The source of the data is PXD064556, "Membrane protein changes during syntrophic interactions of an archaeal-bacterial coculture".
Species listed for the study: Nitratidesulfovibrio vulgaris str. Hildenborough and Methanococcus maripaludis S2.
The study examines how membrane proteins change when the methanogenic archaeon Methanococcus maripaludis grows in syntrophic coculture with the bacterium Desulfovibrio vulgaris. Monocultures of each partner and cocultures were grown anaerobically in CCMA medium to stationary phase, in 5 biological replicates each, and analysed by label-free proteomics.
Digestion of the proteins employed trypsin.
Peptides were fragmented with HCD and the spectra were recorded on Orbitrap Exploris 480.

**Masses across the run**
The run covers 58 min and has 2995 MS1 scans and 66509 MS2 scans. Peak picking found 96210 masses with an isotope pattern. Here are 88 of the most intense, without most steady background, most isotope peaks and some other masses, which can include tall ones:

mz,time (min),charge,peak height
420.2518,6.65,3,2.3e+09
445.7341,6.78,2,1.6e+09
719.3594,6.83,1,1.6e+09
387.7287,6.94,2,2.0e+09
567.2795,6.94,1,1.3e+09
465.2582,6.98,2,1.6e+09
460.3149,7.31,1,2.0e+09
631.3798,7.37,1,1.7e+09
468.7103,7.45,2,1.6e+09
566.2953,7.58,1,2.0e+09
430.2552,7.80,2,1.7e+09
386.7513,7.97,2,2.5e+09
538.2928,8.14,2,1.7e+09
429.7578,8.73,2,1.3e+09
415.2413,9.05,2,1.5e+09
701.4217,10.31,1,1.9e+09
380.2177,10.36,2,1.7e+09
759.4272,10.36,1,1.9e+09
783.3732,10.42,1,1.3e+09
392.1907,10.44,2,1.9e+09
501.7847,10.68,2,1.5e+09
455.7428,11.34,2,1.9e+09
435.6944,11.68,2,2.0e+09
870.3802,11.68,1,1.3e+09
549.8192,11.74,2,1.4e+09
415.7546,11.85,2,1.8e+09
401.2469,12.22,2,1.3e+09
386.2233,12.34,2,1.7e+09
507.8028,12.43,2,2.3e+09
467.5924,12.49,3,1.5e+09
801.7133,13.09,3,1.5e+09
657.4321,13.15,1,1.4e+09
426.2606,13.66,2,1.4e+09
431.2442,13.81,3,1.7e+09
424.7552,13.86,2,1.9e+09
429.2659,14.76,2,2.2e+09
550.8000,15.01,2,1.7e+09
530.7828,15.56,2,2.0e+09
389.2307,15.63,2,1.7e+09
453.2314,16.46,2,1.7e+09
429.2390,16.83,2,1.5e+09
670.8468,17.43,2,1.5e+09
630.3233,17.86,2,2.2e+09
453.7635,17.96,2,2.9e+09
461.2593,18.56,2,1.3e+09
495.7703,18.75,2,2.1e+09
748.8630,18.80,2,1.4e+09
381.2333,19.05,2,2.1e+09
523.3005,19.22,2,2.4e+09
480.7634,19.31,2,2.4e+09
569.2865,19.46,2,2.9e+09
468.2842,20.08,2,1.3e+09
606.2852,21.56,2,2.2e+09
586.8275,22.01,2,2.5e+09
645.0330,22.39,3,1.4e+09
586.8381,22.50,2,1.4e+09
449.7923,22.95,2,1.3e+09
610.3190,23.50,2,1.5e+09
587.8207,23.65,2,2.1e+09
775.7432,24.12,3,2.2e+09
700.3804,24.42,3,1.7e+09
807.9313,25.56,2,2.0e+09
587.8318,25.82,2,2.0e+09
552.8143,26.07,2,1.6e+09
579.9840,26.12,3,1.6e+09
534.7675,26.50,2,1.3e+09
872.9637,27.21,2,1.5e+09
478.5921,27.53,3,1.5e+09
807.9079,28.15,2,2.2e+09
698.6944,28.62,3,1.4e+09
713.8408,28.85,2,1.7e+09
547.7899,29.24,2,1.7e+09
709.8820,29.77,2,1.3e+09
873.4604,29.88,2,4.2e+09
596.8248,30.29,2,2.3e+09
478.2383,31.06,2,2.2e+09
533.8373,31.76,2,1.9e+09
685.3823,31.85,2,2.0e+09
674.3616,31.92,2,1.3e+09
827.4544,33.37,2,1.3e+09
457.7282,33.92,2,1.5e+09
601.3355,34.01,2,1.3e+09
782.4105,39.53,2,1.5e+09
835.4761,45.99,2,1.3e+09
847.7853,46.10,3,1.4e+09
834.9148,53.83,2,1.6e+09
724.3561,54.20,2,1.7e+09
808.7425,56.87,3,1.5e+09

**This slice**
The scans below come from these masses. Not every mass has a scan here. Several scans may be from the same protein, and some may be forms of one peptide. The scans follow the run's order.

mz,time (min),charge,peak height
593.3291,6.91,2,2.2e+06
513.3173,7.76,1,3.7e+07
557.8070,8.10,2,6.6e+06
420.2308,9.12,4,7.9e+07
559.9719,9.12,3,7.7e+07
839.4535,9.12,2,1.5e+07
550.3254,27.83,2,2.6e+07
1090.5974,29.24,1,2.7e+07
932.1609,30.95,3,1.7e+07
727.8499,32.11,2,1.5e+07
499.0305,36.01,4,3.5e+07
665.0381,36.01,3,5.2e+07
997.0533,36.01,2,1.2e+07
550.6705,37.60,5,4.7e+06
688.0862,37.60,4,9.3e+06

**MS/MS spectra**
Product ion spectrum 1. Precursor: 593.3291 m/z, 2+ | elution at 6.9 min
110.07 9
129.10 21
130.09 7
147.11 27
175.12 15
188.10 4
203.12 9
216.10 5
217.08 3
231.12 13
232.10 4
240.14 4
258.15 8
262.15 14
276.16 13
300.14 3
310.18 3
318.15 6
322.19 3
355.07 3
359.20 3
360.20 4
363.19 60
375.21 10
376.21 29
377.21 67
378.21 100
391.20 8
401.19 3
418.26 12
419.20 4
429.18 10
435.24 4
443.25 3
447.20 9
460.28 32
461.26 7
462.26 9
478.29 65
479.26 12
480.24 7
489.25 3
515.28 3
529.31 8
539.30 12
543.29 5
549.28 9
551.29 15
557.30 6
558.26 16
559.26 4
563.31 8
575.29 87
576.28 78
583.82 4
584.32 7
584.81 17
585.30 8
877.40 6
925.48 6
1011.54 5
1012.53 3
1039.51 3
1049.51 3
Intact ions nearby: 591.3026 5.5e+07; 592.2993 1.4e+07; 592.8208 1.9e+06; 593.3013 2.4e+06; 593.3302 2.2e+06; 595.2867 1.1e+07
Peak assignments: -
Best candidate: unidentified

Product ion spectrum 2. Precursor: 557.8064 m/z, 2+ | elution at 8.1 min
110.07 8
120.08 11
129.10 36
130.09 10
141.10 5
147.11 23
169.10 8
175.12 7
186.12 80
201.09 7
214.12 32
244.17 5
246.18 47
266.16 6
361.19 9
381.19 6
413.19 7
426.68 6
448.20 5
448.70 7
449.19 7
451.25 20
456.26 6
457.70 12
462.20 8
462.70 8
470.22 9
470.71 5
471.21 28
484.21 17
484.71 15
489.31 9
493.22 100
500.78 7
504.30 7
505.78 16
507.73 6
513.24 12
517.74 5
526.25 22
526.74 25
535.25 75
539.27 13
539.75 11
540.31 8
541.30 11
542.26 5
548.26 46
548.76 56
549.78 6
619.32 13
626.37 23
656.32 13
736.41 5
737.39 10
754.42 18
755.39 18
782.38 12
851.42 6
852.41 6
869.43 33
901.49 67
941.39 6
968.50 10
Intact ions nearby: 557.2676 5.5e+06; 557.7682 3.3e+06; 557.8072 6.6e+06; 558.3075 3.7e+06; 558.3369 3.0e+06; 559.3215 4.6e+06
Peak assignments: 147.11 -> y1 +K; 246.18 -> y2 +V; 489.31 -> y4 +KD; 626.37 -> y5 +H; 754.42 -> y6 +Q; 901.49 -> y7 +F; 451.25 -> y7^2; 500.78 -> y8^2 +V; 214.12 -> b2 +NV; 361.19 -> b3 +F; 869.43 -> b7; 968.50 -> b8 +V; 129.10 -> y1-18; 130.09 -> y1-17; 736.41 -> y6-18; 737.39 -> y6-17; 851.42 -> b7-18; 852.41 -> b7-17; 186.12 -> a2; 381.19 -> internal HKD; 413.19 -> internal FQH; 110.07 -> Imm-H; 120.08 -> Imm-F
Best candidate: NVFQHKDVK - 99%
Protein: 2-amino-3,7-dideoxy-D-threo-hept-6-ulosonate synthase (aroA', Q6LZE3, Methanococcus maripaludis)

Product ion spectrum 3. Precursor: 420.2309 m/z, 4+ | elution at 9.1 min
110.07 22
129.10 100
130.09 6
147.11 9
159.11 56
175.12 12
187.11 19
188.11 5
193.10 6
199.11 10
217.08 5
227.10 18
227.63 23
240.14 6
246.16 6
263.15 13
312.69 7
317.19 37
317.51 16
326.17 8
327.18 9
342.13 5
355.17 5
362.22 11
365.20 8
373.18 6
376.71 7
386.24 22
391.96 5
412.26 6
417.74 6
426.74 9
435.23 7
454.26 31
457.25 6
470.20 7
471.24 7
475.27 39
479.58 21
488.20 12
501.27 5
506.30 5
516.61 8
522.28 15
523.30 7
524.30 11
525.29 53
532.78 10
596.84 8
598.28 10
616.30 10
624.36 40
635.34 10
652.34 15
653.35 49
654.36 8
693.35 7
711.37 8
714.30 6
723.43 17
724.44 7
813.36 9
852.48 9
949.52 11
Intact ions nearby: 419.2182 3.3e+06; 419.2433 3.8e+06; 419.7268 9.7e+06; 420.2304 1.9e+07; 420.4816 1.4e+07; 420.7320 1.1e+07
Peak assignments: 175.12 -> y1 +R; 246.16 -> y2 +A; 317.19 -> y3 +A; 454.26 -> y4 +H; 227.63 -> y4^2; 525.29 -> y5 +A; 263.15 -> y5^2; 624.36 -> y6 +V; 312.69 -> y6^2; 723.43 -> y7 +V; 362.22 -> y7^2; 852.48 -> y8 +E; 426.74 -> y8^2; 949.52 -> y9 +P; 475.27 -> y9^2; 532.78 -> y10^2 +D; 596.84 -> y11^2 +K; 479.58 -> y13^3 +DE; 522.28 -> y14^3 +K; 365.20 -> b6^2; 417.74 -> y8-18^2; 652.34 -> y12-18^2; 711.37 -> b6-18; 199.11 -> internal PE-28; 227.10 -> internal PE; 326.17 -> internal PEV; 342.13 -> internal DPE; 373.18 -> internal KDE; 488.20 -> internal DEKD; 501.27 -> internal KDEK; 110.07 -> Imm-H
Best candidate: IKDEKDPEVVAHAAR - 99%
Protein: 2-amino-3,7-dideoxy-D-threo-hept-6-ulosonate synthase (aroA', Q6LZE3, Methanococcus maripaludis)

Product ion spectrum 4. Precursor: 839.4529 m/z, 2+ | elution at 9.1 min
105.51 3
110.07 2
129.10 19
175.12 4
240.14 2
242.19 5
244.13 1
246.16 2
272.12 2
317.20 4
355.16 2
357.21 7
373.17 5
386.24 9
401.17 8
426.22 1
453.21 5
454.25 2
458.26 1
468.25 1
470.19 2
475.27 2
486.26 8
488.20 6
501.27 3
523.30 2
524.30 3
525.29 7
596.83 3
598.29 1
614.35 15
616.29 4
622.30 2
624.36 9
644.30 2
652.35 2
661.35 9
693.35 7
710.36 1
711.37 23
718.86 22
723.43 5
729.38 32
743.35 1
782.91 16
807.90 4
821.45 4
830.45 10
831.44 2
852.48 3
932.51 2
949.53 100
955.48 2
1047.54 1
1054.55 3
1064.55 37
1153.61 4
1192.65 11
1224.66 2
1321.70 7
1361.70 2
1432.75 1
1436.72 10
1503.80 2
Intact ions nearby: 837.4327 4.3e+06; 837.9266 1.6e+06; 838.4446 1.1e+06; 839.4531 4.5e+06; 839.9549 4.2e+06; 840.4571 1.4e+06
Same neutral mass as scan 3, in a different charge state and at about the same time. Recurring here: that scan's y4, y5, y6, y7, y8, y9, y9^2 and y11^2.
Peak assignments: 175.12 -> y1 +R; 246.16 -> y2 +A; 317.20 -> y3 +A; 454.25 -> y4 +H; 525.29 -> y5 +A; 624.36 -> y6 +V; 723.43 -> y7 +V; 852.48 -> y8 +E; 949.53 -> y9 +P; 475.27 -> y9^2; 1064.55 -> y10 +D; 1192.65 -> y11 +K; 596.83 -> y11^2; 1321.70 -> y12 +E; 661.35 -> y12^2; 1436.72 -> y13 +D; 718.86 -> y13^2; 782.91 -> y14^2 +K; 242.19 -> b2 +IK; 357.21 -> b3 +D; 486.26 -> b4 +E; 614.35 -> b5 +K; 729.38 -> b6 +D; 955.48 -> b8 +PE; 1054.55 -> b9 +V; 1153.61 -> b10 +V; 1224.66 -> b11 +A; 1361.70 -> b12 +H; 1432.75 -> b13 +A; 1503.80 -> b14 +A; 932.51 -> y9-17; 652.35 -> y12-18^2; 468.25 -> b4-18; 711.37 -> b6-18; 458.26 -> a4; 830.45 -> precursor-18^2; 244.13 -> internal KD; 355.16 -> internal KDE-18; 373.17 -> internal KDE; 488.20 -> internal DEKD; 501.27 -> internal KDEK; 110.07 -> Imm-H
Best candidate: IKDEKDPEVVAHAAR - 99%
Protein: 2-amino-3,7-dideoxy-D-threo-hept-6-ulosonate synthase (aroA', Q6LZE3, Methanococcus maripaludis)

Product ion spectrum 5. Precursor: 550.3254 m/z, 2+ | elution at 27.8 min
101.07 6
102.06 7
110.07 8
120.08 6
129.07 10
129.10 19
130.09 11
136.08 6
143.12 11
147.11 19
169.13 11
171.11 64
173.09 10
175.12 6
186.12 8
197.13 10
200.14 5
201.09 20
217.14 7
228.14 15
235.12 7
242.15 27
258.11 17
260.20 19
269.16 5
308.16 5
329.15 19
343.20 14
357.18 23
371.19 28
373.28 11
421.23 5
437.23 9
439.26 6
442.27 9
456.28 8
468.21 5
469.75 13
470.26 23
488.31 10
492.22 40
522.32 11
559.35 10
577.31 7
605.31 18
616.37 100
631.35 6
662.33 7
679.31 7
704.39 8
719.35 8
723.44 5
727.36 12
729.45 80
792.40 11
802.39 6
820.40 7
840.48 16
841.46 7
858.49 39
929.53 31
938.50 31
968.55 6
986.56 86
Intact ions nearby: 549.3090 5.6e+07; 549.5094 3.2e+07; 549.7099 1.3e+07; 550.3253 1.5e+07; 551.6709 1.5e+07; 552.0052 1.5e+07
Peak assignments: 147.11 -> y1 +K; 260.20 -> y2 +I; 373.28 -> y3 +I; 488.31 -> y4 +D; 559.35 -> y5 +A; 616.37 -> y6 +G; 729.45 -> y7 +L; 858.49 -> y8 +E; 929.53 -> y9 +A; 986.56 -> y10 +G; 171.11 -> b2 +LG; 242.15 -> b3 +A; 371.19 -> b4 +E; 727.36 -> b8; 129.10 -> y1-18; 130.09 -> y1-17; 968.55 -> y10-18; 143.12 -> a2; 343.20 -> a4; 101.07 -> internal GA-28; 129.07 -> internal GA; 173.09 -> internal AE-28; 201.09 -> internal AE; 258.11 -> internal GAE; 357.18 -> internal LGAD; 102.06 -> Imm-E
Best candidate: LGAELGADIIK - 99%
Protein: 2-amino-3,7-dideoxy-D-threo-hept-6-ulosonate synthase (aroA', Q6LZE3, Methanococcus maripaludis)
Probable co-eluting peptide: RGDYLGGTVQVIPHVTDEIK [z=4] - 492.22 -> b4; 605.31 -> b5; 662.33 -> b6; 704.39 -> y6; 719.35 -> b7; 820.40 -> b8; 938.50 -> y8

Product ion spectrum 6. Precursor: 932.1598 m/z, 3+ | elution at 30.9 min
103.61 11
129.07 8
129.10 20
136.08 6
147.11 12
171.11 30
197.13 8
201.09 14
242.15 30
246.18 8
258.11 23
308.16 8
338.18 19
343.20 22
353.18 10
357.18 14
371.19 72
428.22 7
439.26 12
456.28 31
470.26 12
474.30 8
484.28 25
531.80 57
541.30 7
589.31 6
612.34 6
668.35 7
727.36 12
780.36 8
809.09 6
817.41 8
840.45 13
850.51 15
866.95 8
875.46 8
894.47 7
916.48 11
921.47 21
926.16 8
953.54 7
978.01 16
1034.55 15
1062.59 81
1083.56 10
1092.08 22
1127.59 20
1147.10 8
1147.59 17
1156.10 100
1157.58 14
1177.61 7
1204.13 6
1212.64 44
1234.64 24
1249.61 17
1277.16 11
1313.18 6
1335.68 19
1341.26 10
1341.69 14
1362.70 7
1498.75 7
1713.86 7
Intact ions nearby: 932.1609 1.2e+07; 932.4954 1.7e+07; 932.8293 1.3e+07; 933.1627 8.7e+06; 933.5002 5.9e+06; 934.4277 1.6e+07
Against scan 5, this peptide measures about 1694.82 Da heavier. Recurring here: that scan's b2, b3, b4, b8 and y1.
Peak assignments: 147.11 -> y1 +K; 246.18 -> y2 +V; 474.30 -> y4 +EV; 850.51 -> y7 +TFK; 1062.59 -> y9 +PD; 531.80 -> y9^2; 1177.61 -> y10 +D; 589.31 -> y10^2; 1234.64 -> y11 +G; 1335.68 -> y12 +T; 668.35 -> y12^2; 1498.75 -> y13 +Y; 921.47 -> y16^2 +KTN; 978.01 -> y17^2 +I; 1034.55 -> y18^2 +I; 1092.08 -> y19^2 +D; 1127.59 -> y20^2 +A; 1156.10 -> y21^2 +G; 1212.64 -> y22^2 +L; 1277.16 -> y23^2 +E; 875.46 -> y24^3 +A; 894.47 -> y25^3 +G; 171.11 -> b2 +LG; 242.15 -> b3 +A; 371.19 -> b4 +E; 484.28 -> b5 +L; 541.30 -> b6 +G; 612.34 -> b7 +A; 727.36 -> b8 +D; 840.45 -> b9 +I; 953.54 -> b10 +I; 866.95 -> b17^2; 129.10 -> y1-18; 456.28 -> y4-18; 1083.56 -> y19-17^2; 1147.10 -> y21-18^2; 1147.59 -> y21-17^2; 1204.13 -> y22-17^2; 353.18 -> b4-18; 343.20 -> a4; 926.16 -> precursor-18^3; 129.07 -> internal GA; 201.09 -> internal AE; 258.11 -> internal GAE; 357.18 -> internal LGAD; 136.08 -> Imm-Y
Best candidate: LGAELGADIIKTNYTGDPDTFKEVVK - 99%
Protein: 2-amino-3,7-dideoxy-D-threo-hept-6-ulosonate synthase (aroA', Q6LZE3, Methanococcus maripaludis)

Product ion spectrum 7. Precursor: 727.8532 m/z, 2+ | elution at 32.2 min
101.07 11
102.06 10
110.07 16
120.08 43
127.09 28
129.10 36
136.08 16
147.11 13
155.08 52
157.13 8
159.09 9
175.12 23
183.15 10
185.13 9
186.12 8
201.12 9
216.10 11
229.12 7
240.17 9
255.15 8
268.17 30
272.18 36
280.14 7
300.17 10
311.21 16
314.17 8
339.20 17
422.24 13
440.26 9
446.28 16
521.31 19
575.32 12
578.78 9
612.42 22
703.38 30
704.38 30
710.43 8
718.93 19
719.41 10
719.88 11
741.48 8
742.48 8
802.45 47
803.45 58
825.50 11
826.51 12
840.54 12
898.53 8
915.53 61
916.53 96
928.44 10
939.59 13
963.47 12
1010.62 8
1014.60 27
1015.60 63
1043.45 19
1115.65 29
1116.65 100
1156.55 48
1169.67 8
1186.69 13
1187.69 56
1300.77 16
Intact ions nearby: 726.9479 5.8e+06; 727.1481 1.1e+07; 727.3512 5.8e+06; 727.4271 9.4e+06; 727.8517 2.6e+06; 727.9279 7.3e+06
Peak assignments: 147.11 -> y1 +K; 216.10 -> b2 +TN; 129.10 -> y1-18; 101.07 -> Imm-Q; 102.06 -> Imm-E; 120.08 -> Imm-F
Best candidate: TNTDEEFLQMVK - 60%
Protein: 2-amino-3,7-dideoxy-D-threo-hept-6-ulosonate synthase (aroA', Q6LZE3, Methanococcus maripaludis), if the peptide is right
Probable co-eluting peptide: GPLATVLVQEGTLR [z=2] - 155.08 -> b2; 175.12 -> y1; 268.17 -> b3; 339.20 -> b4; 446.28 -> y4; 575.32 -> y5; 703.38 -> y6; 802.45 -> y7; 1014.60 -> y9; 1115.65 -> y10; 1186.69 -> y11

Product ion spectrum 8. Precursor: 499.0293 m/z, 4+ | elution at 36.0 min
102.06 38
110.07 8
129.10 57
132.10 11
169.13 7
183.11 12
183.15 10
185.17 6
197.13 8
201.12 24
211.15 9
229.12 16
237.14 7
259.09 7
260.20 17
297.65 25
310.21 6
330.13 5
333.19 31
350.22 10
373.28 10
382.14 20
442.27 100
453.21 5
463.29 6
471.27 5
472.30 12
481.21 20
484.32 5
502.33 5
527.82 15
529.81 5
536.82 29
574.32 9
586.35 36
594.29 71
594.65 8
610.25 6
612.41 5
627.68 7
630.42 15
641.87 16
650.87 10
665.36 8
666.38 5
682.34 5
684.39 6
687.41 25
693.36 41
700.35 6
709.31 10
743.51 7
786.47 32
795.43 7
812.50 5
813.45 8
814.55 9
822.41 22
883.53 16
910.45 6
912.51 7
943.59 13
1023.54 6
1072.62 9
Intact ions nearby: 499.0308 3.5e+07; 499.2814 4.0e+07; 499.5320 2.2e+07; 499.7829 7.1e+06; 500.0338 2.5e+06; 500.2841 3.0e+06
Peak assignments: 132.10 -> y1 +I; 260.20 -> y2 +K; 373.28 -> y3 +I; 502.33 -> y4 +E; 630.42 -> y5 +K; 743.51 -> y6 +L; 943.59 -> y8 +EA; 472.30 -> y8^2; 1072.62 -> y9 +E; 536.82 -> y9^2; 586.35 -> y10^2 +V; 650.87 -> y11^2 +E; 350.22 -> b3 +IVH; 594.29 -> b5 +ED; 297.65 -> b5^2; 693.36 -> b6 +V; 822.41 -> b7 +E; 682.34 -> b12^2; 484.32 -> y4-18; 612.41 -> y5-18; 463.29 -> y8-18^2; 527.82 -> y9-18^2; 641.87 -> y11-18^2; 813.45 -> y14-18^2; 185.17 -> a2; 665.36 -> a6; 201.12 -> internal VE-28; 229.12 -> internal VE; 237.14 -> internal VH; 259.09 -> internal EE; 330.13 -> internal EEA; 382.14 -> internal HED; 442.27 -> internal EALK; 481.21 -> internal VHED; 102.06 -> Imm-E; 110.07 -> Imm-H
Best candidate: IVHEDVEVEEALKEIKI - 99%
Protein: 2-amino-3,7-dideoxy-D-threo-hept-6-ulosonate synthase (aroA', Q6LZE3, Methanococcus maripaludis)

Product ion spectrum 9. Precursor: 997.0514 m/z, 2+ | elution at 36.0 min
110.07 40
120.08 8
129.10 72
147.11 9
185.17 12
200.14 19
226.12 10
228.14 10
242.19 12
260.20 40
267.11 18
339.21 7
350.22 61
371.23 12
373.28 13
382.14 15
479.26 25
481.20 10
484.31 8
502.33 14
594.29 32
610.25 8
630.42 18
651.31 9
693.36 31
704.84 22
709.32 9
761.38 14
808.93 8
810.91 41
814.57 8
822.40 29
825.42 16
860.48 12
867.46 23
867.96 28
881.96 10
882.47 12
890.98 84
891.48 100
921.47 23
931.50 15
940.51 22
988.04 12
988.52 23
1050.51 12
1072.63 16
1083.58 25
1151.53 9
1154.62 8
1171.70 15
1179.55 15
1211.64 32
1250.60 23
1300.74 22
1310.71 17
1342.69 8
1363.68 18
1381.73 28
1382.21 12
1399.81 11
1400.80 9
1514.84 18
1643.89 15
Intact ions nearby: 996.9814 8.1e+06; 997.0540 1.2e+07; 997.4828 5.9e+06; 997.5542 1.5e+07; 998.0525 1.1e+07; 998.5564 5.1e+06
The same neutral mass as scan 8, at another charge and at about the same time. Recurring here: that scan's b5, b6, b7, y2, y3, y4, y5 and y9.
Peak assignments: 260.20 -> y2 +KI; 373.28 -> y3 +I; 502.33 -> y4 +E; 630.42 -> y5 +K; 1072.63 -> y9; 1171.70 -> y10 +V; 1300.74 -> y11 +E; 1399.81 -> y12 +V; 1514.84 -> y13 +D; 1643.89 -> y14 +E; 890.98 -> y15^2 +H; 940.51 -> y16^2 +V; 350.22 -> b3 +IVH; 479.26 -> b4 +E; 594.29 -> b5 +D; 693.36 -> b6 +V; 822.40 -> b7 +E; 921.47 -> b8 +V; 1050.51 -> b9 +E; 1179.55 -> b10 +E; 1250.60 -> b11 +A; 1363.68 -> b12 +L; 810.91 -> b14^2 +KE; 867.46 -> b15^2 +I; 931.50 -> b16^2 +K; 242.19 -> y2-18; 484.31 -> y4-18; 881.96 -> y15-18^2; 882.47 -> y15-17^2; 185.17 -> a2; 988.04 -> precursor-18^2; 267.11 -> internal HE; 371.23 -> internal LKE; 382.14 -> internal HED; 481.20 -> internal VHED; 110.07 -> Imm-H; 867.96 -> b15^2+i; 891.48 -> y15^2+i
Best candidate: IVHEDVEVEEALKEIKI - 99%
Protein: 2-amino-3,7-dideoxy-D-threo-hept-6-ulosonate synthase (aroA', Q6LZE3, Methanococcus maripaludis)
Probable co-eluting peptide: QFPQLAVGAPVEIDGGQLR [z=2] - 1083.58 -> y10; 1154.62 -> y11; 1211.64 -> y12; 1310.71 -> y13

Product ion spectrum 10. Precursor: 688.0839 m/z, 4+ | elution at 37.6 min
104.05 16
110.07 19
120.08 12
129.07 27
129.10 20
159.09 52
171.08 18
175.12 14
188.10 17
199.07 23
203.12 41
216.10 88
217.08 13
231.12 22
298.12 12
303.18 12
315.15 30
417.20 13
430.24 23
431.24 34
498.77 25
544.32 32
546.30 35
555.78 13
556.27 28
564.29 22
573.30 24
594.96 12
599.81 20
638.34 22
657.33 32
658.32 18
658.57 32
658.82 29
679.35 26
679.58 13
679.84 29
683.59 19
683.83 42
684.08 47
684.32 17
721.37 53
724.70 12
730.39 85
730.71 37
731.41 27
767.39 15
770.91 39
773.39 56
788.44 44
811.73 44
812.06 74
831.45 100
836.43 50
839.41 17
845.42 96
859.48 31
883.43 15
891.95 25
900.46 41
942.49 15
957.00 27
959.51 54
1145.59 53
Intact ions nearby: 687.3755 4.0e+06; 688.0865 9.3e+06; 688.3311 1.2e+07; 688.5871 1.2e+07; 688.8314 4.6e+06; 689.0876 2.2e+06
Peak assignments: 175.12 -> y1 +R; 546.30 -> y6; 788.44 -> y9 +GGK; 859.48 -> y10 +A; 430.24 -> y10^2; 498.77 -> y11^2 +H; 564.29 -> y12^2 +M; 599.81 -> y13^2 +A; 657.33 -> y14^2 +D; 721.37 -> y15^2 +K; 770.91 -> y16^2 +V; 836.43 -> y17^2 +M; 900.46 -> y18^2 +Q; 957.00 -> y19^2 +L; 638.34 -> y19^3; 773.39 -> y22^3 +EEF; 811.73 -> y23^3 +D; 845.42 -> y24^3 +T; 883.43 -> y25^3 +N; 216.10 -> b2 +TN; 555.78 -> y12-17^2; 891.95 -> y18-17^2; 199.07 -> b2-17; 188.10 -> a2; 683.59 -> precursor-18^4; 683.83 -> precursor-17^4; 129.07 -> internal AG; 203.12 -> internal MV-28; 217.08 -> internal TD; 231.12 -> internal MV; 104.05 -> Imm-M; 110.07 -> Imm-H; 120.08 -> Imm-F; 684.08 -> precursor-17^4+i; 812.06 -> y23^3+i
Best candidate: TNTDEEFLQMVKDAMHAGGKGVASGR - 99%
Protein: 2-amino-3,7-dideoxy-D-threo-hept-6-ulosonate synthase (aroA', Q6LZE3, Methanococcus maripaludis)

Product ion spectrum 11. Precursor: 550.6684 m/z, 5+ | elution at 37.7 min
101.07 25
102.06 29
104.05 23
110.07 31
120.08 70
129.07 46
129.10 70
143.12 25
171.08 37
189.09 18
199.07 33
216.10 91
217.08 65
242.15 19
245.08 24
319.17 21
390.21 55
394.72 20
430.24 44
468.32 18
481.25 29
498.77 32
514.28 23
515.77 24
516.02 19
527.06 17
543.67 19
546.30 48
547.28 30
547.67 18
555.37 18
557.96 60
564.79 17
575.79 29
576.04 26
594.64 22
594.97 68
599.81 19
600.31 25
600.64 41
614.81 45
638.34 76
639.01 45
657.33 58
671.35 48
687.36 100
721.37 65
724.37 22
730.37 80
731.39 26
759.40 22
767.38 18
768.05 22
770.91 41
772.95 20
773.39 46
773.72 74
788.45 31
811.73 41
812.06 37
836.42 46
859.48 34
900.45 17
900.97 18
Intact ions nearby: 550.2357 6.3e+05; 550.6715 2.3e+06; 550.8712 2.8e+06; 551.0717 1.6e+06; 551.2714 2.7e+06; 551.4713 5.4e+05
The same neutral mass as scan 10, in a different charge state and at about the same time. Recurring here: scan 10's y14^2, y15^2, y16^2, y17^2, y18^2, y19^3, y22^3 and y23^3.
Peak assignments: 319.17 -> y3 +SGR; 390.21 -> y4 +A; 546.30 -> y6 +GV; 788.45 -> y9 +GGK; 394.72 -> y9^2; 859.48 -> y10 +A; 430.24 -> y10^2; 498.77 -> y11^2 +H; 599.81 -> y13^2 +AM; 657.33 -> y14^2 +D; 721.37 -> y15^2 +K; 481.25 -> y15^3; 770.91 -> y16^2 +V; 514.28 -> y16^3; 836.42 -> y17^2 +M; 557.96 -> y17^3; 900.45 -> y18^2 +Q; 600.64 -> y18^3; 638.34 -> y19^3 +L; 687.36 -> y20^3 +F; 730.37 -> y21^3 +E; 773.39 -> y22^3 +E; 811.73 -> y23^3 +D; 216.10 -> b2 +TN; 199.07 -> b2-17; 129.07 -> internal AG; 189.09 -> internal TD-28; 217.08 -> internal TD; 242.15 -> internal LQ; 245.08 -> internal DE; 101.07 -> Imm-Q; 102.06 -> Imm-E; 104.05 -> Imm-M; 110.07 -> Imm-H; 120.08 -> Imm-F
Best candidate: TNTDEEFLQMVKDAMHAGGKGVASGR - 99%
Protein: 2-amino-3,7-dideoxy-D-threo-hept-6-ulosonate synthase (aroA', Q6LZE3, Methanococcus maripaludis)

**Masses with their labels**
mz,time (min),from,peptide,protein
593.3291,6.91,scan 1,not assigned,-
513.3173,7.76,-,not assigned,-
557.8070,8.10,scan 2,NVFQHKDVK,aroA'
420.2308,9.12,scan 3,IKDEKDPEVVAHAAR,aroA'
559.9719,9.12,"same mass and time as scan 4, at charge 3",IKDEKDPEVVAHAAR,aroA'
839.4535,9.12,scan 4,IKDEKDPEVVAHAAR,aroA'
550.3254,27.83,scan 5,LGAELGADIIK,aroA'
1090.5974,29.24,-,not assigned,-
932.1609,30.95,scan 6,LGAELGADIIKTNYTGDPDTFKEVVK,aroA'
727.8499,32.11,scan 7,TNTDEEFLQMVK (uncertain),"aroA', if the peptide is right"
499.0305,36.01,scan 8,IVHEDVEVEEALKEIKI,aroA'
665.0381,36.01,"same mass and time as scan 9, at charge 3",IVHEDVEVEEALKEIKI,aroA'
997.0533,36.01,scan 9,IVHEDVEVEEALKEIKI,aroA'
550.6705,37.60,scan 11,TNTDEEFLQMVKDAMHAGGKGVASGR,aroA'
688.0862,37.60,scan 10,TNTDEEFLQMVKDAMHAGGKGVASGR,aroA'

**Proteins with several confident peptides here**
- Scans 2, 3, 4, 5, 6, 8, 9, 10 and 11: 6 peptides of 2-amino-3,7-dideoxy-D-threo-hept-6-ulosonate synthase (aroA', Q6LZE3, Methanococcus maripaludis). These scans cover residues 159-199, 213-247 and 256-272 of its 272 residues. Scan 7 may belong here too.